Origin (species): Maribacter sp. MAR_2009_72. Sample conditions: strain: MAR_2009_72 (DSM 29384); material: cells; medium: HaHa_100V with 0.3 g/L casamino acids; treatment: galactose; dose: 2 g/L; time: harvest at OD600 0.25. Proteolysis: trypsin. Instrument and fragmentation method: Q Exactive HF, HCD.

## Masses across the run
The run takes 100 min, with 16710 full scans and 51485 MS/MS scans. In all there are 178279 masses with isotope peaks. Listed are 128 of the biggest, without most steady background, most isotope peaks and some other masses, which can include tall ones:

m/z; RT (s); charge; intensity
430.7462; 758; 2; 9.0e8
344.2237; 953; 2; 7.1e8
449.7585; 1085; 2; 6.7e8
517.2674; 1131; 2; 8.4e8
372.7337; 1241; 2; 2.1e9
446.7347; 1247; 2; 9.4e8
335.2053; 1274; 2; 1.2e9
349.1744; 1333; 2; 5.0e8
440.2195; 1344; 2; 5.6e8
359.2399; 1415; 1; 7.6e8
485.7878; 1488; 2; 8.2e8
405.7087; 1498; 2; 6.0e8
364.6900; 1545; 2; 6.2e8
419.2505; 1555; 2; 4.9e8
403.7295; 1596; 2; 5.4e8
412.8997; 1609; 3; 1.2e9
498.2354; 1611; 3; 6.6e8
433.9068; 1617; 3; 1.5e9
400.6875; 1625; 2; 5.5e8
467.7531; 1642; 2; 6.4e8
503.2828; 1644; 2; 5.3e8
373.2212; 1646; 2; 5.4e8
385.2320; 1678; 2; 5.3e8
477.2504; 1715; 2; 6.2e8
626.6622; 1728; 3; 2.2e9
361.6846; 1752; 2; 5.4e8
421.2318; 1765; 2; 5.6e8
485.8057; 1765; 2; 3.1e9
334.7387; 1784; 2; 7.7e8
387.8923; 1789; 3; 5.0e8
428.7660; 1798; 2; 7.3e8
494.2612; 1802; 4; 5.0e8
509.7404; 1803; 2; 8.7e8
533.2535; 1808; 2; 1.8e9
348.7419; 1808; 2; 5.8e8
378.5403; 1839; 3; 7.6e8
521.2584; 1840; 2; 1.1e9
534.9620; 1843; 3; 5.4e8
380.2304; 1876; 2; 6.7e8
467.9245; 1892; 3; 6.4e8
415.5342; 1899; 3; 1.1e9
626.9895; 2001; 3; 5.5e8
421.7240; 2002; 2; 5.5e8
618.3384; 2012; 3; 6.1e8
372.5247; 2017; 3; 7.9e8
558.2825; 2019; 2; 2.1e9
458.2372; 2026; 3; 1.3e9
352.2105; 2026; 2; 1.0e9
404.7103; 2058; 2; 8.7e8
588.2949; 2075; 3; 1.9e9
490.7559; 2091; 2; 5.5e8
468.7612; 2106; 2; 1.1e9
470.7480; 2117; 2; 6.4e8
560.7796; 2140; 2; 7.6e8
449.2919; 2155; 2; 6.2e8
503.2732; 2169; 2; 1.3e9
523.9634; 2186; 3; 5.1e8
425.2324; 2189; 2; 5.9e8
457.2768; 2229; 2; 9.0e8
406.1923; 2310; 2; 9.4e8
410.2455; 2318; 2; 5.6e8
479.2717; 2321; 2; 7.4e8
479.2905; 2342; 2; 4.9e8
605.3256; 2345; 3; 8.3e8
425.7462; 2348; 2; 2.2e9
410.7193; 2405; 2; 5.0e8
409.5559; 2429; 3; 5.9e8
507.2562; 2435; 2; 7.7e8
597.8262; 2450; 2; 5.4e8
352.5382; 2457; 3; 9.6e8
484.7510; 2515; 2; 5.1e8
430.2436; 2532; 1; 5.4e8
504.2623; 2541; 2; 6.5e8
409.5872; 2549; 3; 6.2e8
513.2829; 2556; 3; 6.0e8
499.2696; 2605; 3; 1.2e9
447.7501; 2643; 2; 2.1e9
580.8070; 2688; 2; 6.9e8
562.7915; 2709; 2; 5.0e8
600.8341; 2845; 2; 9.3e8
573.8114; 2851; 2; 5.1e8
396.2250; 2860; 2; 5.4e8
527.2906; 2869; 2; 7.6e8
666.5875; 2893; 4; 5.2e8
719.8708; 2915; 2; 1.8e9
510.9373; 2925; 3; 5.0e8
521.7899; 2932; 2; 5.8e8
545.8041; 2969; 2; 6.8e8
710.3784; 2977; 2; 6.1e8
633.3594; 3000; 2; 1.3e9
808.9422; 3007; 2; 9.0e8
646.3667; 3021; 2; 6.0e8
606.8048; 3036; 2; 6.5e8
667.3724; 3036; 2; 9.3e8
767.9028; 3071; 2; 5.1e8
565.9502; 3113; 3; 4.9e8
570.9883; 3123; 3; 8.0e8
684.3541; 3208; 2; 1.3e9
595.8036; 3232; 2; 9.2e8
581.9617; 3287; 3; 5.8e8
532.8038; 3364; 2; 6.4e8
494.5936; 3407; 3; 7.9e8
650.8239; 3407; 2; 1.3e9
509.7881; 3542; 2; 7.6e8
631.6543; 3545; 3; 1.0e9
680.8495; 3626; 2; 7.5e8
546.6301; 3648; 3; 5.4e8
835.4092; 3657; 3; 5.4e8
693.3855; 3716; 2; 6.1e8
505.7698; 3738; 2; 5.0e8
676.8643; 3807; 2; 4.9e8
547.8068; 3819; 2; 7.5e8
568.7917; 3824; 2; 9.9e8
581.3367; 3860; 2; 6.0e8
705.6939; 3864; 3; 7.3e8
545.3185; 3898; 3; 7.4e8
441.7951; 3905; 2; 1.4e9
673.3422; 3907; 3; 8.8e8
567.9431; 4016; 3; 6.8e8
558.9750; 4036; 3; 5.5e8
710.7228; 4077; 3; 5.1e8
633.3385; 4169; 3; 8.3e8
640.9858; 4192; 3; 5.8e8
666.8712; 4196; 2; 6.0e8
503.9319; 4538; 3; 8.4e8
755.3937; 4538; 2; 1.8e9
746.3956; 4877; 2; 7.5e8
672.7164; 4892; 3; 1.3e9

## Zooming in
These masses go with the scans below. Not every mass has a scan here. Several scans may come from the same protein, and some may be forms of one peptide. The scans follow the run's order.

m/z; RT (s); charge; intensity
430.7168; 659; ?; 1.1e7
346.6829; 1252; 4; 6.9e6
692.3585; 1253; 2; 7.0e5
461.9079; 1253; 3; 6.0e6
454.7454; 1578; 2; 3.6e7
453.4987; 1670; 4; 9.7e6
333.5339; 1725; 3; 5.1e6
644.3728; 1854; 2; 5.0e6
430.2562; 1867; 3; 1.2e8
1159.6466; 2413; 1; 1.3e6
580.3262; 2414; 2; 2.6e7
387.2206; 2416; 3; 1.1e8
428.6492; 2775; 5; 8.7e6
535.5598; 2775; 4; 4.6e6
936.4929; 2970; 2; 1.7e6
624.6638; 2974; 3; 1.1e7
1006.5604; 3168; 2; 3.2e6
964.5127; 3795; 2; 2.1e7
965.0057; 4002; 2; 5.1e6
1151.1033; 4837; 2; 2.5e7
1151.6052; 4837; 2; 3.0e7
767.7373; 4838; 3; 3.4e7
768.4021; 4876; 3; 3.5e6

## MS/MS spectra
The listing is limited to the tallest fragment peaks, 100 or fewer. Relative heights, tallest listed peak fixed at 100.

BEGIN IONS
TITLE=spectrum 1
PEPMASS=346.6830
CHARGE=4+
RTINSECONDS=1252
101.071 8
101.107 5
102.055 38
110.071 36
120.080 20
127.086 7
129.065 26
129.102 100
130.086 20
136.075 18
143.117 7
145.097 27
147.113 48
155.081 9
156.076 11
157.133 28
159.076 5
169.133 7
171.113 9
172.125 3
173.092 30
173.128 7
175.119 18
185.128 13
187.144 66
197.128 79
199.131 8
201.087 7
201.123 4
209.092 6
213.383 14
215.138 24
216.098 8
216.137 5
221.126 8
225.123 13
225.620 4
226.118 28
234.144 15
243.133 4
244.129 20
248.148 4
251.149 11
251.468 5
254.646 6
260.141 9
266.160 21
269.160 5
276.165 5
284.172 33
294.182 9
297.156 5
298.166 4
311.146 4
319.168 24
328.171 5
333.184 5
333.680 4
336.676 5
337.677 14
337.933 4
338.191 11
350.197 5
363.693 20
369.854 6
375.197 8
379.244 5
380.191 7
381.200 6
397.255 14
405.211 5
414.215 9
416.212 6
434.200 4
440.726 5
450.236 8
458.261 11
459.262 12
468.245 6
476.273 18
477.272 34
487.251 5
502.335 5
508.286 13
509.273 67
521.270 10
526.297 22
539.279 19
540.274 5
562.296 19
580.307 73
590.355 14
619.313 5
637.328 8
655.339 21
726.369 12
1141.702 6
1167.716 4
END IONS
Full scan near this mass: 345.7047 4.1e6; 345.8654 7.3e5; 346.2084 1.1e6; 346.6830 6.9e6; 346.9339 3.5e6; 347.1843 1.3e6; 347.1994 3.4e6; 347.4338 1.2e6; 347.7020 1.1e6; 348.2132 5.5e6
Annotated peaks: y1 +K (147.113), y2 +H (284.172), y3 +I (397.255), y3^2 (199.131), y4 +E (526.297), y5 +E (655.339), y5^2 (328.171), y6 +A (726.369), y6^2 (363.693), y7^2 +T (414.215), y10^3 +DKA (381.200), b2 +EI (243.133), y1-H2O (129.102), y1-NH3 (130.086), y2-H2O (266.160), y3-H2O (379.244), y4-H2O (508.286), y4-NH3 (509.273), y4-H2O^2 (254.646), y5-H2O (637.328), y5-H2O^2 (319.168), y7-H2O^2 (405.211), y8-H2O^2 (440.726), b2-H2O (225.123), b4-H2O (468.245), b5-H2O (539.279), a1 (102.055), a2 (215.138), int ATA-H2O (226.118), int ATA (244.129), int EIH (380.191), int DKAT (416.212), Imm-K (101.107), Imm-H (110.071)
Putative peptide: EIDKATAEEIHK 99%
Source protein: a variant or close relative of Bifunctional purine biosynthesis protein PurH (purH, A0A223V6B5, Maribacter cobaltidurans)

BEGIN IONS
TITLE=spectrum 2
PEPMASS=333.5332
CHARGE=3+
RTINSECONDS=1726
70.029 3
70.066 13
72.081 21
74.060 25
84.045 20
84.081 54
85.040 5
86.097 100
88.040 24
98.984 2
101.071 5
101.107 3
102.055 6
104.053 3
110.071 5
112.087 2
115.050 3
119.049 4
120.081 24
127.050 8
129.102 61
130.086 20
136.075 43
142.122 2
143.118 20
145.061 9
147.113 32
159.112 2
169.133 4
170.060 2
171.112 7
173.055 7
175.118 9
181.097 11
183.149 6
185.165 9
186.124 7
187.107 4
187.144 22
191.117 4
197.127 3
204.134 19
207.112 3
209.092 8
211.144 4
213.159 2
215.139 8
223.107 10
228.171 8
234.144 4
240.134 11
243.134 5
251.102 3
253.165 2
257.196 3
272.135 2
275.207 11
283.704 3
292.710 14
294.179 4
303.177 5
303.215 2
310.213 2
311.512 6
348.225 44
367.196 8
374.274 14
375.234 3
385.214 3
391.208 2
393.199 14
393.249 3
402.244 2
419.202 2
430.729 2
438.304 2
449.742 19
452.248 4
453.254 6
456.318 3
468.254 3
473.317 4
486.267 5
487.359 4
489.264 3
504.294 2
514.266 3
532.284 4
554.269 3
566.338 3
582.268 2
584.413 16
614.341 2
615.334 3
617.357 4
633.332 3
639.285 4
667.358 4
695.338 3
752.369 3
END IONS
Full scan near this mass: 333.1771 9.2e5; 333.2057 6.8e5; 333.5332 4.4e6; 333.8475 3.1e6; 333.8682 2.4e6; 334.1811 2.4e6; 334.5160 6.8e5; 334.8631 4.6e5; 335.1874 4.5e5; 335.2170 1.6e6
Annotated peaks: y1 +K (147.113), y1^2 (74.060), y2 +K (275.207), y3 +V (374.274), y4 +I (487.359), y5 +P (584.413), y5^2 (292.710), b2 +DG (173.055), y1-H2O (129.102), y1-NH3 (130.086), y2-H2O (257.196), y6-H2O^2 (348.225), a1 (88.040), a2 (145.061), int PIV (310.213), int PIVK (438.304), Imm-P (70.066), Imm-V (72.081), Imm-E-H2O (84.045), Imm-K-NH3 (84.081), Imm-L/I (86.097), Imm-K (101.107), Imm-E (102.055)
Putative peptide: DGLEPIVKK 98%
Source protein: Bifunctional purine biosynthesis protein PurH (purH, A0A223V6B5, Maribacter cobaltidurans)
Likely co-fragmented peptide: TIRDFYGK (3+), giving y2 (204.134), b2 (215.139), y3 (367.196), b4 (486.267), y4 (514.266), b5 (633.332)

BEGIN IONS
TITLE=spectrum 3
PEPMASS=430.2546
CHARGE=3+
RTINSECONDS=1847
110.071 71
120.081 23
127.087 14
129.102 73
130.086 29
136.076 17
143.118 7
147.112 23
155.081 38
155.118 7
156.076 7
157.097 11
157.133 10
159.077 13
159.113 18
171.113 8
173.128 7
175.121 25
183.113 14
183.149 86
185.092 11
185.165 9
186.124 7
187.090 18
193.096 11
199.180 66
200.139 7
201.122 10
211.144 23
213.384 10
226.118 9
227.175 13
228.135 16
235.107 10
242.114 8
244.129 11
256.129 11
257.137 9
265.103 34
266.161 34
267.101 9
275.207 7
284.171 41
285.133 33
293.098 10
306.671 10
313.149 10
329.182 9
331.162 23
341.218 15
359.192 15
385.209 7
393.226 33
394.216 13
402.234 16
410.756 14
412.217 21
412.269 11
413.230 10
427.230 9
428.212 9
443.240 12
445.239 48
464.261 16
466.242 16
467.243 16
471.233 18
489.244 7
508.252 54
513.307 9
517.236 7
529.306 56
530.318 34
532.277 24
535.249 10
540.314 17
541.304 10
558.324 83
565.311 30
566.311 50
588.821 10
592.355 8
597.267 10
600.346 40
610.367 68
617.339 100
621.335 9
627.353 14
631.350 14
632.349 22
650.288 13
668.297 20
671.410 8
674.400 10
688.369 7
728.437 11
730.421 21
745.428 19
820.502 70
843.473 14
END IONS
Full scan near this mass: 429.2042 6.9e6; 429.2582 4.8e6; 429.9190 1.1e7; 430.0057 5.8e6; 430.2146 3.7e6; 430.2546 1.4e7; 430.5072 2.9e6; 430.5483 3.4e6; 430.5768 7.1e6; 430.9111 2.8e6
Annotated peaks: y1 +K (147.112), y2 +H (284.171), y5 +SVF (617.339), y6 +I (730.421), b2 +KA (200.139), b5 +SSA (445.239), b6 +L (558.324), b7 +I (671.410), y1-H2O (129.102), y1-NH3 (130.086), y2-H2O (266.161), y3-H2O (413.230), b2-NH3 (183.113), b5-H2O (427.230), b5-NH3 (428.212), b6-H2O (540.314), int SSAL (359.192), int SVFH (471.233), Imm-H (110.071), Imm-F (120.081)
Putative peptide: KASSALISVFHK with an M+1 precursor 99%
Source protein: Bifunctional purine biosynthesis protein PurH (purH, A0A223V6B5, Maribacter cobaltidurans)

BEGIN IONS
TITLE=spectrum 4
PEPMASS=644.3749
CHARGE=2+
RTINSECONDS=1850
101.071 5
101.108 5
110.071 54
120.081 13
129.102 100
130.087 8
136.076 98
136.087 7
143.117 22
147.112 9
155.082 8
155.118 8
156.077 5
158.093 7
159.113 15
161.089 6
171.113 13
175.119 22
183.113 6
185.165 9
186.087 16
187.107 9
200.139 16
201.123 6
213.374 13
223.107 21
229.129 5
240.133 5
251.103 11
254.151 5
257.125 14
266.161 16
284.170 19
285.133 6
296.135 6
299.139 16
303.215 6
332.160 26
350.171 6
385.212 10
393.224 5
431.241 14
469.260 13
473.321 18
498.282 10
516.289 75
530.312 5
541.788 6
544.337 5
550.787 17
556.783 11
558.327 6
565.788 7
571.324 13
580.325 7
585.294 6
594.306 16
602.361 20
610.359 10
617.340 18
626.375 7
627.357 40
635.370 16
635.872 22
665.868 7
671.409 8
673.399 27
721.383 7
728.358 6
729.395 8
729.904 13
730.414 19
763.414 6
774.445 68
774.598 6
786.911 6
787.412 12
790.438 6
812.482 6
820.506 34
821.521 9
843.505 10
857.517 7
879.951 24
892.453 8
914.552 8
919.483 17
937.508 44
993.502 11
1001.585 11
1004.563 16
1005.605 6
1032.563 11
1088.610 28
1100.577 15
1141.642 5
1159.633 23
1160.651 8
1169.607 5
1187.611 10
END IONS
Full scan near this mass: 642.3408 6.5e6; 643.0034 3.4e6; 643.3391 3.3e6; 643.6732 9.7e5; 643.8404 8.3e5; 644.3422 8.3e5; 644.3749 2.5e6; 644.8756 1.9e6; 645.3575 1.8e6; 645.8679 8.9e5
Annotated peaks: y1 +K (147.112), y2 +H (284.170), y3 +F (431.241), y4 +V (530.312), y5 +S (617.340), y6 +I (730.414), y7 +L (843.505), y8 +A (914.552), y9 +S (1001.585), y10 +S (1088.610), y11 +A (1159.633), y11^2 (580.325), b2 +KA (200.139), b6 (558.327), b7 +I (671.409), b9 +SV (857.517), b10 +F (1004.563), b11 +H (1141.642), b11^2 (571.324), y1-H2O (129.102), y1-NH3 (130.087), y2-H2O (266.161), b2-NH3 (183.113), a1 (101.108), parent-H2O^2 (635.370), parent-NH3^2 (635.872), Imm-H (110.071), Imm-F (120.081)
Putative peptide: KASSALISVFHK 99%
Source protein: Bifunctional purine biosynthesis protein PurH (purH, A0A223V6B5, Maribacter cobaltidurans)
Likely co-fragmented peptide: TGHTEAAIDFAR (2+), giving y1 (175.119), b3 (296.135), y3 (393.224), y7 (763.414), y8 (892.453), y9 (993.502)

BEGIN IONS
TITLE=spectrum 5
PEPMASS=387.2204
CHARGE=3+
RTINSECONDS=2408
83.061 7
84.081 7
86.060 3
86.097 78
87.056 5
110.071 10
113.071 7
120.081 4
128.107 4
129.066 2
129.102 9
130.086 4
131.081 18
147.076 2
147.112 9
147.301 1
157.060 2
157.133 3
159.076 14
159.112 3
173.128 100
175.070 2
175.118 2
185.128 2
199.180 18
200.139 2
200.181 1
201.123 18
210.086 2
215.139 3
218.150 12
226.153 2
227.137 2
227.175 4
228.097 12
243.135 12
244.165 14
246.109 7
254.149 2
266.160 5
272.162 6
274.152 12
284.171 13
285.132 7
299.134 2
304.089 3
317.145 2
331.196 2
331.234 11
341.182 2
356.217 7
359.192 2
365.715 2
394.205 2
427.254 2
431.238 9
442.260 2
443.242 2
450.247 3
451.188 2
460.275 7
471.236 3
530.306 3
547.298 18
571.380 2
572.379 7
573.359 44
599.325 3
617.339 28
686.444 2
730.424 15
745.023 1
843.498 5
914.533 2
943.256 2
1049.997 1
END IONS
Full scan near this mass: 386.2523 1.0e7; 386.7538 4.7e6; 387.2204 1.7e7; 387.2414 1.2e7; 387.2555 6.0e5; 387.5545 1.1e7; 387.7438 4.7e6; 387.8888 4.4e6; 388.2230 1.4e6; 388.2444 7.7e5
Compared with scan 4, this peptide measures about 128.10 Da lighter. Shared peaks include scan 4's y1, y2, y3, y4, y5, y6 and y7.
Annotated peaks: y1 +K (147.112), y2 +H (284.171), y3 +F (431.238), y4 +V (530.306), y5 +S (617.339), y6 +I (730.424), y6^2 (365.715), y7 +L (843.498), b2 +AS (159.076), b3 +S (246.109), b4 +A (317.145), y1-H2O (129.102), y1-NH3 (130.086), y2-H2O (266.160), y5-H2O (599.325), b3-H2O (228.097), b4-H2O (299.134), a2 (131.081), int SAL-H2O (254.149), int SAL (272.162), int SSAL (359.192), int SVFH (471.236), Imm-K-NH3 (84.081), Imm-L/I (86.097), Imm-H (110.071), Imm-F (120.081)
Putative peptide: ASSALISVFHK 99%
Source protein: Bifunctional purine biosynthesis protein PurH (purH, A0A223V6B5, Maribacter cobaltidurans)

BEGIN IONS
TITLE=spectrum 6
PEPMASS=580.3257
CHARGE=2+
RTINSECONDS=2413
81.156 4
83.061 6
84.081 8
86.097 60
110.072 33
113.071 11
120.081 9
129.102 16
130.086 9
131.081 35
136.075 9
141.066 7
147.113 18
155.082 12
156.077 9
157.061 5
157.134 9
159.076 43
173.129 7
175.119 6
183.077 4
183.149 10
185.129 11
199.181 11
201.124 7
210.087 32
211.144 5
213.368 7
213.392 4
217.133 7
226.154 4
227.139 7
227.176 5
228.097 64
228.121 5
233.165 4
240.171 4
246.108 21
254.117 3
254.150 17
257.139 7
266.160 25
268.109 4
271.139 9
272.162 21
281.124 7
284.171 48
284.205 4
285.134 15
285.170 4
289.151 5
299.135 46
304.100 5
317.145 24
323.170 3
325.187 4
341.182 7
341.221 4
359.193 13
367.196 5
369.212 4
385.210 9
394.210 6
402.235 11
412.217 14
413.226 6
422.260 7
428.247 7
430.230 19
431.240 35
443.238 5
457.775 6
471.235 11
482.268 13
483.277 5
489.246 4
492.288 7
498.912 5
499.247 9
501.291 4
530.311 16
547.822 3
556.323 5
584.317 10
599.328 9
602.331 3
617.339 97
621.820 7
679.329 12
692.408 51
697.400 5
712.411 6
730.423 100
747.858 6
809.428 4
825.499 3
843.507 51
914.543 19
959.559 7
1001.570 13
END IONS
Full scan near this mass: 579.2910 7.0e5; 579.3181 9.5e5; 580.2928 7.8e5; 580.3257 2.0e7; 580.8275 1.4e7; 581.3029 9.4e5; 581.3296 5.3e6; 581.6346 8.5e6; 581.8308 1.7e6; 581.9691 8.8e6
The same neutral mass as scan 5, in a different charge state and at about the same time. Shared peaks include that scan's b4, y1, y2, y3, y4, y5, y6 and y7.
Annotated peaks: y1 +K (147.113), y2 +H (284.171), y3 +F (431.240), y4 +V (530.311), y5 +S (617.339), y6 +I (730.423), y7 +L (843.507), y7^2 (422.260), y8 +A (914.543), y8^2 (457.775), y9 +S (1001.570), y9^2 (501.291), b2 +AS (159.076), b3 +S (246.108), b4 +A (317.145), b5 +L (430.230), y1-H2O (129.102), y1-NH3 (130.086), y2-H2O (266.160), y3-H2O (413.226), y5-H2O (599.328), y6-H2O (712.411), y7-H2O (825.499), y9-H2O^2 (492.288), b2-H2O (141.066), b3-H2O (228.097), b4-H2O (299.135), b5-H2O (412.217), a2 (131.081), a4 (289.151), a5 (402.235), int AL-CO (157.134), int IS-CO (173.129), int AL (185.129), int LI-CO (199.181), int IS (201.124), int LI (227.176), int SAL-H2O (254.150), int FH-CO (257.139), int SAL (272.162), int FH (285.134), int SSAL (359.193), int SVFH (471.235), Imm-K-NH3 (84.081), Imm-L/I (86.097), Imm-H (110.072), Imm-F (120.081)
Putative peptide: ASSALISVFHK 99%
Source protein: Bifunctional purine biosynthesis protein PurH (purH, A0A223V6B5, Maribacter cobaltidurans)

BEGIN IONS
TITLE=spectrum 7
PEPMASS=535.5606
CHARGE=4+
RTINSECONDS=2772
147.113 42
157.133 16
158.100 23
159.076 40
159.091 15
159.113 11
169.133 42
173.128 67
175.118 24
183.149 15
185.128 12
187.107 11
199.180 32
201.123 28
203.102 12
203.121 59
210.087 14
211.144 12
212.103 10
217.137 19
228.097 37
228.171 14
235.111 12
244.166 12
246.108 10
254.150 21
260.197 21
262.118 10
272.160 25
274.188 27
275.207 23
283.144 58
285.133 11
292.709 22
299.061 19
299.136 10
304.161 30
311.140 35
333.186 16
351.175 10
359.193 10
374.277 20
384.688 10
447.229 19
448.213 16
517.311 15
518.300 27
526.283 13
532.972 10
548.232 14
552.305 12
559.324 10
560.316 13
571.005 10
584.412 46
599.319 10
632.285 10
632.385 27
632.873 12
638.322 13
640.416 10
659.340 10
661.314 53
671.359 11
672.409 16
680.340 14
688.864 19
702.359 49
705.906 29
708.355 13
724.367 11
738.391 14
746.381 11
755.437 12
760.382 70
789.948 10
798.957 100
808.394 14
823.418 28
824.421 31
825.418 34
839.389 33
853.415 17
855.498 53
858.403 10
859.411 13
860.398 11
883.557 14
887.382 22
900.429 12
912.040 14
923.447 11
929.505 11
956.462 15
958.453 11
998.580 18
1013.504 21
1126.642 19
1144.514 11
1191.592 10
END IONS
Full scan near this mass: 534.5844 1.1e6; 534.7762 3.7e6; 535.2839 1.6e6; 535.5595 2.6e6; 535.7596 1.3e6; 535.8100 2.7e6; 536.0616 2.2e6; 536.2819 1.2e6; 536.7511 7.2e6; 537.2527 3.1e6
Against scan 5, the neutral mass is about 979.57 Da heavier. The peaks in common include that scan's b2, b3 and y1. Moved by the same mass, divided by the ion's charge: that scan's y6^2 to 855.498 (y15^2 here).
Annotated peaks: y1 +K (147.113), y2 +K (275.207), y3 +V (374.277), y5 +PI (584.412), y5^2 (292.709), y8 +GLE (883.557), y9 +D (998.580), y12^2 +FHK (705.906), y13^2 +V (755.437), y14^2 +S (798.957), y14^3 (532.972), y15^2 +I (855.498), y16^2 +L (912.040), b2 +AS (159.076), b3 +S (246.108), y14-H2O^2 (789.948), b3-H2O (228.097), b4-H2O (299.136), int SAL-H2O (254.150), int SAL (272.160), int SSAL (359.193)
Putative peptide: ASSALISVFHKDGLEPIVKK 99%
Source protein: Bifunctional purine biosynthesis protein PurH (purH, A0A223V6B5, Maribacter cobaltidurans)

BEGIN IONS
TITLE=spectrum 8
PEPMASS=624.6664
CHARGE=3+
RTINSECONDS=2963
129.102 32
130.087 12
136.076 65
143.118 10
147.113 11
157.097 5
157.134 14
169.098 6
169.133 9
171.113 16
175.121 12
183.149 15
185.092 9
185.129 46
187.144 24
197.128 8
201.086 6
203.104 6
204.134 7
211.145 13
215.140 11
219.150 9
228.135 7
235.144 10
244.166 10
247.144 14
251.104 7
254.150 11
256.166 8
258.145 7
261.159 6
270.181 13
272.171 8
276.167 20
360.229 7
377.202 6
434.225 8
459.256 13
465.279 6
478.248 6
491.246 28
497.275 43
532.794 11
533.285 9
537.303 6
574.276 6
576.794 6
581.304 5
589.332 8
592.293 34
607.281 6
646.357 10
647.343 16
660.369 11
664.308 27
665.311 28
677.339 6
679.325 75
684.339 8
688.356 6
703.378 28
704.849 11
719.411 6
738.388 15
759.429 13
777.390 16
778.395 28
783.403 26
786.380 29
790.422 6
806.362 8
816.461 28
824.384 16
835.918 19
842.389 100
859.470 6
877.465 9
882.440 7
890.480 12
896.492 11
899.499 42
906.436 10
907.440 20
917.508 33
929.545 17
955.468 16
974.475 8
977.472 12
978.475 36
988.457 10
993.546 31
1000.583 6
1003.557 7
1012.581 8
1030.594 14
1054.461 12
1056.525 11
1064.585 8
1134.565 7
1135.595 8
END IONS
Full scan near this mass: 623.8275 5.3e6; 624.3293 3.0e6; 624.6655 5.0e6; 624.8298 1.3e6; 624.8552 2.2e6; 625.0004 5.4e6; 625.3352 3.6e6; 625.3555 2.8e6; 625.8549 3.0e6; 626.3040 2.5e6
Annotated peaks: y1 +K (147.113), y3 +TE (377.202), y4 +G (434.225), y5 +G (491.246), y6 +T (592.293), y7 +S (679.325), y8 +Y (842.389), y9 +I (955.468), y10 +T (1056.525), b2 +KF (276.167), b5 +QEL (646.357), b6 +G (703.378), b7 +I (816.461), b8 +T (917.508), b8^2 (459.256), b9 +I (1030.594), y1-H2O (129.102), y1-NH3 (130.087), y2-H2O (258.145), y8-H2O (824.384), y11-NH3^2 (576.794), b8-H2O (899.499), b9-H2O (1012.581), Imm-Y (136.076)
Putative peptide: KFQELGITIYSTGGTEK 99%
Source protein: Bifunctional purine biosynthesis protein PurH (purH, A0A223V6B5, Maribacter cobaltidurans)
Likely co-fragmented peptide: LGVAELGETAMR (2+), giving b2 (171.113), b3 (270.181), y6 (664.308), y7 (777.390), y8 (906.436), y9 (977.472)

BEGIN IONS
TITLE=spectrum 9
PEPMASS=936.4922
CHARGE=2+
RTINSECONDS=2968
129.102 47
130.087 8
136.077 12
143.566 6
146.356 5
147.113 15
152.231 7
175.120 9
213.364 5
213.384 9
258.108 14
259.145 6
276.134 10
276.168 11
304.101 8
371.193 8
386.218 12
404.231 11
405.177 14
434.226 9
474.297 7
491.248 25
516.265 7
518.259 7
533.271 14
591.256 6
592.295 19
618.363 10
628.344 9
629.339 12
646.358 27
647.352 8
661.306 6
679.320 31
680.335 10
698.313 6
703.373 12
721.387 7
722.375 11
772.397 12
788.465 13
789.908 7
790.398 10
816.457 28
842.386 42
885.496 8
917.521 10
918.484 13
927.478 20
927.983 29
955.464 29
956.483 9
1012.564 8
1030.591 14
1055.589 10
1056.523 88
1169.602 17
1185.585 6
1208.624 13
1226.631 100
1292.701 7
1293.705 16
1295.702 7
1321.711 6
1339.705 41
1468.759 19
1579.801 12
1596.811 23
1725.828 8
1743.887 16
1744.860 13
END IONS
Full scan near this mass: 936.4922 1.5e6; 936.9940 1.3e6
Same neutral mass as scan 8, in a different charge state and at about the same time. The peaks in common include that scan's y1, y4, y5, y6, y7, y8, y9 and y10.
Annotated peaks: y1 +K (147.113), y4 +GTE (434.226), y5 +G (491.248), y6 +T (592.295), y7 +S (679.320), y8 +Y (842.386), y9 +I (955.464), y10 +T (1056.523), y11 +I (1169.602), y12 +G (1226.631), y13 +L (1339.705), y14 +E (1468.759), y16 +FQ (1743.887), b2 +KF (276.168), b3 +Q (404.231), b4 +E (533.271), b5 +L (646.358), b6 +G (703.373), b7 +I (816.457), b8 +T (917.521), b9 +I (1030.591), b15 (1596.811), y1-H2O (129.102), y1-NH3 (130.087), y7-H2O (661.306), y12-H2O (1208.624), y13-H2O (1321.711), b2-NH3 (259.145), b3-H2O (386.218), b5-H2O (628.344), b5-NH3 (629.339), b9-H2O (1012.564), b15-NH3 (1579.801), b15-H2O^2 (789.908), b15-NH3^2 (790.398), a5 (618.363), a7 (788.465), parent-H2O^2 (927.478), parent-NH3^2 (927.983), int QE (258.108), int FQ (276.134), int QEL (371.193), int FQE (405.177), int FQEL (518.259), Imm-Y (136.077)
Putative peptide: KFQELGITIYSTGGTEK 99%
Source protein: Bifunctional purine biosynthesis protein PurH (purH, A0A223V6B5, Maribacter cobaltidurans)

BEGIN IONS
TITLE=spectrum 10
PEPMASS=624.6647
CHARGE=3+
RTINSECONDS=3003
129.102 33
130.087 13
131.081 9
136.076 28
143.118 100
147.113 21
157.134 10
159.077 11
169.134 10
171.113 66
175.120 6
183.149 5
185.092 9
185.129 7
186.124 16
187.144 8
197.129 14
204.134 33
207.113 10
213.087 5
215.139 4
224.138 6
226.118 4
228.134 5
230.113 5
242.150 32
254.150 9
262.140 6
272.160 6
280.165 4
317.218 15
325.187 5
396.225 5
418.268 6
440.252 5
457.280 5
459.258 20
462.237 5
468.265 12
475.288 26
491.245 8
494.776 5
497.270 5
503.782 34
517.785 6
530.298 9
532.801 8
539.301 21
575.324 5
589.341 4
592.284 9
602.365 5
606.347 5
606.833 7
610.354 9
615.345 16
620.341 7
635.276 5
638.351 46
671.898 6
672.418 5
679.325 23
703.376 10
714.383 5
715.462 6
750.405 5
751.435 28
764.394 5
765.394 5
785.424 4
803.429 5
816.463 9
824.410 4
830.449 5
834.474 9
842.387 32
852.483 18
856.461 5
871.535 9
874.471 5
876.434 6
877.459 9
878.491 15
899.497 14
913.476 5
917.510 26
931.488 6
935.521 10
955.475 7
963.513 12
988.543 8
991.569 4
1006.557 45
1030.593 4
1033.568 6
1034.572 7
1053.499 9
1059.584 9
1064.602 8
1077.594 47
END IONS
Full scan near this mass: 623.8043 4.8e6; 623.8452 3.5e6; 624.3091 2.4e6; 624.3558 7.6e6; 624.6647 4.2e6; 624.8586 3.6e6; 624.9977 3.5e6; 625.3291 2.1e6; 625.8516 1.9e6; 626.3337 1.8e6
Same neutral mass as scan 9, in a different charge state. The peaks in common include that scan's b7, b8, b9, y1, y5, y7, y8 and y9.
Annotated peaks: y1 +K (147.113), y5 (491.245), y7 +ST (679.325), y8 +Y (842.387), y9 +I (955.475), b6 (703.376), b7 +I (816.463), b8 +T (917.510), b8^2 (459.258), b9 +I (1030.593), y1-H2O (129.102), y1-NH3 (130.087), b8-H2O (899.497), Imm-Y (136.076)
Putative peptide: KFQELGITIYSTGGTEK 99%
Source protein: Bifunctional purine biosynthesis protein PurH (purH, A0A223V6B5, Maribacter cobaltidurans)

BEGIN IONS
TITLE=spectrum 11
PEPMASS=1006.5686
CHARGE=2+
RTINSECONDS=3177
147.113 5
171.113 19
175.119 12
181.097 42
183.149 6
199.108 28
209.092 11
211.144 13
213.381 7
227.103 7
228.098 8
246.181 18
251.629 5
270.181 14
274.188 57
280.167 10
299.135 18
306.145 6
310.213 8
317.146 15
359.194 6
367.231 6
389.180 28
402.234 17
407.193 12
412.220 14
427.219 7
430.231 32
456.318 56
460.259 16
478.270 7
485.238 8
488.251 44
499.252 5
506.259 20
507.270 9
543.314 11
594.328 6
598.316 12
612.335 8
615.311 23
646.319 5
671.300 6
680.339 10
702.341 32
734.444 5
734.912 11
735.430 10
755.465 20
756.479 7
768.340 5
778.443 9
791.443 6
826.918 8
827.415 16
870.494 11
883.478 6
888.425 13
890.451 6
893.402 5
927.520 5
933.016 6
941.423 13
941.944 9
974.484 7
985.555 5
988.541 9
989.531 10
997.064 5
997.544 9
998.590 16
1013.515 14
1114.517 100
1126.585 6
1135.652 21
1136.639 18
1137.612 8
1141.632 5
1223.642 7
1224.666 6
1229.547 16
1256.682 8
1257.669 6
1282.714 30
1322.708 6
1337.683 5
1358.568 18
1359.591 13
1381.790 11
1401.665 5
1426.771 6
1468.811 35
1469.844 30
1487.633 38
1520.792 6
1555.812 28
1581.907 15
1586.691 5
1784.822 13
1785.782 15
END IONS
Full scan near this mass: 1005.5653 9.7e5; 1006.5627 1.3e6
Annotated peaks: y1 +K (147.113), y2 +V (246.181), y4 +PI (456.318), y7 +GLE (755.465), y8 +D (870.494), y9 +K (998.590), y10 +H (1135.652), y11 +F (1282.714), y12 +V (1381.790), y13 +S (1468.811), y13^2 (734.912), y14 +I (1581.907), b4 (317.146), b5 +L (430.231), b6 +I (543.314), b10^2 (507.270), b11 +K (1141.632), b14 +DGL (1426.771), b15 +E (1555.812), b17^2 +PI (883.478), b18^2 +V (933.016), b3-H2O (228.098), b4-H2O (299.135), b5-H2O (412.220), b7-H2O (612.335), a5 (402.234), parent-H2O^2 (997.064), parent-NH3^2 (997.544), int PIV (310.213), int SSAL (359.194)
Putative peptide: ASSALISVFHKDGLEPIVK with an M+1 precursor 99%
Source protein: Bifunctional purine biosynthesis protein PurH (purH, A0A223V6B5, Maribacter cobaltidurans)

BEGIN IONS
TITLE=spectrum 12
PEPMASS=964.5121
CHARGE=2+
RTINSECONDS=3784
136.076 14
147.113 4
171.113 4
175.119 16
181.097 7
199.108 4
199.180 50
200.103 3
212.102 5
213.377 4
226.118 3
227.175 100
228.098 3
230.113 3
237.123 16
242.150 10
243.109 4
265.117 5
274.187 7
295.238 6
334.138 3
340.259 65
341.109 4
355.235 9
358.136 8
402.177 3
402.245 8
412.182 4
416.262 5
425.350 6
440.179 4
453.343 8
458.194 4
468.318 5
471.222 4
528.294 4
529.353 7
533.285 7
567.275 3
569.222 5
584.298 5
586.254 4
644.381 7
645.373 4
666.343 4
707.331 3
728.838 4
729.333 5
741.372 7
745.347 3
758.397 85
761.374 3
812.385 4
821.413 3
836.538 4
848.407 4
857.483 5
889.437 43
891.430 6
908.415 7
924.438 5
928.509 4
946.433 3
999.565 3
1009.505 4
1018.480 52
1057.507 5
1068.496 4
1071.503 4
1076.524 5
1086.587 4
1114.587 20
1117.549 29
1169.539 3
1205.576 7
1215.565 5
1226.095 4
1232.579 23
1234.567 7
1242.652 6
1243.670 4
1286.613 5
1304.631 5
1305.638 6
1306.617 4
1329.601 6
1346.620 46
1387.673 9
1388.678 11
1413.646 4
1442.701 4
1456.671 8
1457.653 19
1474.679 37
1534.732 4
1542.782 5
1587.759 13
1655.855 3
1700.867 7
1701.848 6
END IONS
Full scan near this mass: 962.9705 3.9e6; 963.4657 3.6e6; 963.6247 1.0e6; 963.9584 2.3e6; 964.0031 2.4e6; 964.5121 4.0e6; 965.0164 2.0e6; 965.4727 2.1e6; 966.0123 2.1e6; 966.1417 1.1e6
Annotated peaks: y1 +R (175.119), y2 +V (274.187), y3 +Q (402.245), y4 +M (533.285), y6 +PQ (758.397), y7 +M (889.437), y8 +E (1018.480), y9 +V (1117.549), y10 +D (1232.579), y11 +N (1346.620), y12 +Q (1474.679), y13 +I (1587.759), b2 +II (227.175), b3 +L (340.259), b4 +I (453.343), y6-NH3 (741.372), y11-NH3 (1329.601), y12-H2O (1456.671), y12-NH3 (1457.653), y12-H2O^2 (728.838), y12-NH3^2 (729.333), a2 (199.180), a4 (425.350), int PQ (226.118), int IQ (242.150), int QN (243.109), int LIQ (355.235), int QND (358.136), int ILIQ (468.318), int IQND (471.222)
Putative peptide: IILIQNDVEMPQMQVR with an M+1 precursor 90%
Likely co-fragmented peptide: TYSAPFLAHNTM[Oxidation]EPMNFYADVTAER (3+), giving b2 (265.117), y7 (761.374), y8 (924.438), y9 (1071.503), y12 (1413.646)

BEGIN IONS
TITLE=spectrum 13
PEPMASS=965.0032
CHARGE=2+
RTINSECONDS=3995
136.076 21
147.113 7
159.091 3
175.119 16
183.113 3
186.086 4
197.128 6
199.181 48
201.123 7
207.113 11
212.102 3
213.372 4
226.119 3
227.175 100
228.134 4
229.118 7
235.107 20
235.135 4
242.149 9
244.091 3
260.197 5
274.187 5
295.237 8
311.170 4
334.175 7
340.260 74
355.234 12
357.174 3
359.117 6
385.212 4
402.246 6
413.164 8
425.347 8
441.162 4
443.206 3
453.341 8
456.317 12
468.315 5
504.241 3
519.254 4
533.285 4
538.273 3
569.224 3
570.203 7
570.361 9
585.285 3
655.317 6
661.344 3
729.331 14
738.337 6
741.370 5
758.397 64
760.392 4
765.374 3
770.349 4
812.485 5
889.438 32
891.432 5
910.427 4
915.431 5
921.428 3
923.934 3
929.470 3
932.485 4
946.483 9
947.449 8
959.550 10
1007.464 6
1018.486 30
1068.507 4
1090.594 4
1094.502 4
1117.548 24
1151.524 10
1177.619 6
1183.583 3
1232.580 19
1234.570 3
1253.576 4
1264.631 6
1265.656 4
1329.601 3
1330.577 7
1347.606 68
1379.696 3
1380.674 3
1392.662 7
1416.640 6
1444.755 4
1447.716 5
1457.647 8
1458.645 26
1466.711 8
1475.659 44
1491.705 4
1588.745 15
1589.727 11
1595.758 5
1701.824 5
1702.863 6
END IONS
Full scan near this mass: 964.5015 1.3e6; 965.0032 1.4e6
Annotated peaks: y1 +R (175.119), y2 +V (274.187), y3 +Q (402.246), y4 +M (533.285), y11 (1347.606), y12 +Q (1475.659), y12^2 (738.337), y13 +I (1588.745), y14 +L (1701.824), b2 +II (227.175), b3 +L (340.260), b4 +I (453.341), y6-H2O (741.370), y11-H2O (1329.601), y11-NH3 (1330.577), y12-H2O (1457.647), y12-NH3 (1458.645), y12-H2O^2 (729.331), a2 (199.181), a4 (425.347), int EV-CO (201.123), int QV (228.134), int EV (229.118), int IQ (242.149), int NE (244.091), int LIQ (355.234), int ILIQ (468.315)
Putative peptide: IILIQNEVDMPEMQVR with an M+1 precursor 99%
Source protein: a variant or close relative of Bifunctional purine biosynthesis protein PurH (purH, A0A223V6B5, Maribacter cobaltidurans)

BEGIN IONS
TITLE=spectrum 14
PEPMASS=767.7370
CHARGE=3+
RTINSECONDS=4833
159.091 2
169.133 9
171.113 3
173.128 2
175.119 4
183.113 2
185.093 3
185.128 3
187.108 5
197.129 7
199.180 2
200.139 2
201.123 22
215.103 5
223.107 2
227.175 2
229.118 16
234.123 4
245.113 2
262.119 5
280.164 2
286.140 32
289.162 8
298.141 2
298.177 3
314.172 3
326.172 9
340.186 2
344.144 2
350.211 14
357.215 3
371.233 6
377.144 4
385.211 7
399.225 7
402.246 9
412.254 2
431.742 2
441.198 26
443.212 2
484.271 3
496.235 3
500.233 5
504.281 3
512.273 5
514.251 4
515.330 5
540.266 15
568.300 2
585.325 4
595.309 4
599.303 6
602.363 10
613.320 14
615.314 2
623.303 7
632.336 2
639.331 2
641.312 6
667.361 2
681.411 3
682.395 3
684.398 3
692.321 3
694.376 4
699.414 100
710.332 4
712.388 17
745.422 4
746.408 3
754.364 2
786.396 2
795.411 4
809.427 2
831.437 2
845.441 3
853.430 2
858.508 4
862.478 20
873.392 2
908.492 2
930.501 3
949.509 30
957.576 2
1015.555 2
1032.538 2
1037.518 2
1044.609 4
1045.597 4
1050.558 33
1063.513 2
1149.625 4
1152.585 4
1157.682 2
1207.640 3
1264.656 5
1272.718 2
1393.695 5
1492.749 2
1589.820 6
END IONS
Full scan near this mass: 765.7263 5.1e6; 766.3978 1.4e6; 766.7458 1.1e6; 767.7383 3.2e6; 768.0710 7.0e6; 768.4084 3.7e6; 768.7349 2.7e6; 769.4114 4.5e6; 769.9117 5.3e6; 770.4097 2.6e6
Annotated peaks: y1 +R (175.119), y3 +GG (289.162), y4 +L (402.246), y5 +I (515.330), y6 +S (602.363), y7 +P (699.414), y7^2 (350.211), y8 +Y (862.478), y8^2 (431.742), y9 +S (949.509), y10 +T (1050.558), y11 +V (1149.625), y12 +D (1264.656), y13 +E (1393.695), y15 +PV (1589.820), y15^2 (795.411), b2 +DL (229.118), b3 +G (286.140), b4 +I (399.225), b5 +D (514.251), b6 +V (613.320), b7 +V (712.388), b11 (1152.585), y7-H2O (681.411), y7-NH3 (682.395), y10-H2O (1032.538), b6-H2O (595.309), b7-H2O (694.376), a2 (201.123), a6 (585.325), int VP-CO (169.133), int LG (171.113), int PS (185.093), int DV-CO (187.108), int VP (197.129), int IL-CO (199.180), int DV (215.103), int IL (227.175), int PSI-H2O (280.164), int PSI (298.177), int DVV (314.172), int PVE (326.172), int VED (344.144), int GIDV (385.211), int PVED (441.198), int VEDV (443.212), int PVEDV (540.266), int PVEDVT (641.312)
Putative peptide: DLGIDVVPVEDVTSYPSILGGR 99%
Source protein: a variant or close relative of Bifunctional purine biosynthesis protein PurH (purH, A0A223V6B5, Maribacter cobaltidurans)

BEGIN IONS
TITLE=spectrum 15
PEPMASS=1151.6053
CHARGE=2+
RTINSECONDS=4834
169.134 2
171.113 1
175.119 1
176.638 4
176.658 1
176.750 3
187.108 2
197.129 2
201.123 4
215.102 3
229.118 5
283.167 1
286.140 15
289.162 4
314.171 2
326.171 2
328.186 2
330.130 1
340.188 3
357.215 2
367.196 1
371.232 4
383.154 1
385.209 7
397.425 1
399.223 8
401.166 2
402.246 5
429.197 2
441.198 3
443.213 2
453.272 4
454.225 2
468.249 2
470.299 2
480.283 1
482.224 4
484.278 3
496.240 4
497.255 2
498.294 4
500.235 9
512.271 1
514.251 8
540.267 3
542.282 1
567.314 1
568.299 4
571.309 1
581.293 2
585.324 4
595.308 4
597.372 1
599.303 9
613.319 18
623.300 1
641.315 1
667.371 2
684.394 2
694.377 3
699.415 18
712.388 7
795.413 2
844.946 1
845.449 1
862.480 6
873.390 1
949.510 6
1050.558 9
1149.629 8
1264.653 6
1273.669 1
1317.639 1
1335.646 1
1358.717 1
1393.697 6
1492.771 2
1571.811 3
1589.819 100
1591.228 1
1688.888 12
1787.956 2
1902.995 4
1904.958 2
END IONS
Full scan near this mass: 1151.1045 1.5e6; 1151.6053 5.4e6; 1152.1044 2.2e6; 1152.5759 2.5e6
Annotated peaks: y1 +R (175.119), y3 +GG (289.162), y4 +L (402.246), y7 +PSI (699.415), y8 +Y (862.480), y9 +S (949.510), y10 +T (1050.558), y11 +V (1149.629), y12 +D (1264.653), y13 +E (1393.697), y14 +V (1492.771), y15 +P (1589.819), y15^2 (795.413), y16 +V (1688.888), y16^2 (844.946), y17 +V (1787.956), y18 +D (1902.995), b2 +DL (229.118), b3 +G (286.140), b4 +I (399.223), b5 +D (514.251), b6 +V (613.319), b7 +V (712.388), y8-NH3 (845.449), y15-H2O (1571.811), b5-H2O (496.240), b6-H2O (595.308), b7-H2O (694.377), a2 (201.123), a4 (371.232), a6 (585.324), a7 (684.394), int VP-CO (169.134), int LG (171.113), int DV-CO (187.108), int VP (197.129), int DV (215.102), int DVV (314.171), int PVE (326.171), int IDV (328.186), int GIDV (385.209), int PVED (441.198), int VEDV (443.213), int PVEDV (540.267), int PVEDVT (641.315)
Putative peptide: DLGIDVVPVEDVTSYPSILGGR with an M+1 precursor 99%
Source protein: a variant or close relative of Bifunctional purine biosynthesis protein PurH (purH, A0A223V6B5, Maribacter cobaltidurans)

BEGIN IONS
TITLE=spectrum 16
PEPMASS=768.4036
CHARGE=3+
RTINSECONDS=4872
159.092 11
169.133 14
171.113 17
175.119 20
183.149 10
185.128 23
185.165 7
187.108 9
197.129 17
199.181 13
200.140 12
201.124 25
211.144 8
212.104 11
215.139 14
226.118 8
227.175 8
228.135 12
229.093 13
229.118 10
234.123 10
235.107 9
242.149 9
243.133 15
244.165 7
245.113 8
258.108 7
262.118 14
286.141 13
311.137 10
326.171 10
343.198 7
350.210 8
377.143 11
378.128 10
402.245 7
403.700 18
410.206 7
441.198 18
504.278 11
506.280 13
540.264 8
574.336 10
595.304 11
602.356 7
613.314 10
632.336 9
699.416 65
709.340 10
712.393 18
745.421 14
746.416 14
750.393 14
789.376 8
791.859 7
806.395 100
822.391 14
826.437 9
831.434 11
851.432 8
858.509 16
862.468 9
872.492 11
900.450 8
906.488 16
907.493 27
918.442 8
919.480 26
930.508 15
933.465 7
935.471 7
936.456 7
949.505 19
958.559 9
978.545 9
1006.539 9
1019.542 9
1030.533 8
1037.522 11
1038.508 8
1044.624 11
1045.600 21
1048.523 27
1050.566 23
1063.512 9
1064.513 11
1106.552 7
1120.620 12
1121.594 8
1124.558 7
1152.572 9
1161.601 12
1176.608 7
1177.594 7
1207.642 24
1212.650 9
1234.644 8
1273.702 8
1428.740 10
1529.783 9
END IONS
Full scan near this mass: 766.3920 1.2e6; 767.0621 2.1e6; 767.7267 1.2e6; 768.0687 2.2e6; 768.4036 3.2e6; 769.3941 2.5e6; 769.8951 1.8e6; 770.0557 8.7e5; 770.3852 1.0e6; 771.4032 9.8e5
Annotated peaks: y1 +R (175.119), y4 +LGG (402.245), y6 +SI (602.356), y7 +P (699.416), y7^2 (350.210), y8 +Y (862.468), y9 +S (949.505), y10 +T (1050.566), b2 +DL (229.118), b3 +G (286.141), b6 +IDV (613.314), b7 +V (712.393), b11 (1152.572), b6-H2O (595.304), b10-H2O (1019.542), a2 (201.124), int LGG (228.135), int PVE (326.171), int PVED (441.198), int PVEDV (540.264)
Putative peptide: DLGIDVVPVEDVTSYPSILGGR with an M+2 precursor 99%
Source protein: a variant or close relative of Bifunctional purine biosynthesis protein PurH (purH, A0A223V6B5, Maribacter cobaltidurans)

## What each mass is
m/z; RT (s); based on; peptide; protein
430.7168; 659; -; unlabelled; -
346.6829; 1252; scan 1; EIDKATAEEIHK; a variant or close relative of purH
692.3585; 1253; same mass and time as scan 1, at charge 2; EIDKATAEEIHK; a variant or close relative of purH
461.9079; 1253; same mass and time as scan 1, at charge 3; EIDKATAEEIHK; a variant or close relative of purH
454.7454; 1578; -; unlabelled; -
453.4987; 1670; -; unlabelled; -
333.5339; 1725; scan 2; DGLEPIVKK; purH
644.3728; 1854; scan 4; KASSALISVFHK; purH
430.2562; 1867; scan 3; KASSALISVFHK with an M+1 precursor; purH
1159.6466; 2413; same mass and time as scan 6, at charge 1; ASSALISVFHK; purH
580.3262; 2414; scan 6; ASSALISVFHK; purH
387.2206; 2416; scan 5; ASSALISVFHK; purH
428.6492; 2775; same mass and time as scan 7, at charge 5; ASSALISVFHKDGLEPIVKK; purH
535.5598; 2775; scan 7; ASSALISVFHKDGLEPIVKK; purH
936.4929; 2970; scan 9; KFQELGITIYSTGGTEK; purH
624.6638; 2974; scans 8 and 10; KFQELGITIYSTGGTEK; purH
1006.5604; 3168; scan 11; ASSALISVFHKDGLEPIVK with an M+1 precursor; purH
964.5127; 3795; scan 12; IILIQNDVEMPQMQVR with an M+1 precursor; -
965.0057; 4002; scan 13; IILIQNEVDMPEMQVR with an M+1 precursor; a variant or close relative of purH
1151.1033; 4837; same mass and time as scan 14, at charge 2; DLGIDVVPVEDVTSYPSILGGR; a variant or close relative of purH
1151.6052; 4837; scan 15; DLGIDVVPVEDVTSYPSILGGR with an M+1 precursor; a variant or close relative of purH
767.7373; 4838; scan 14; DLGIDVVPVEDVTSYPSILGGR; a variant or close relative of purH
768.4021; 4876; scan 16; DLGIDVVPVEDVTSYPSILGGR with an M+2 precursor; a variant or close relative of purH

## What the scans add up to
- Scans 1, 2, 3, 4, 5, 6, 7, 8, 9, 10, 11, 13, 14, 15 and 16: 9 peptides of Bifunctional purine biosynthesis protein PurH (purH, A0A223V6B5, Maribacter cobaltidurans) or of its close relatives.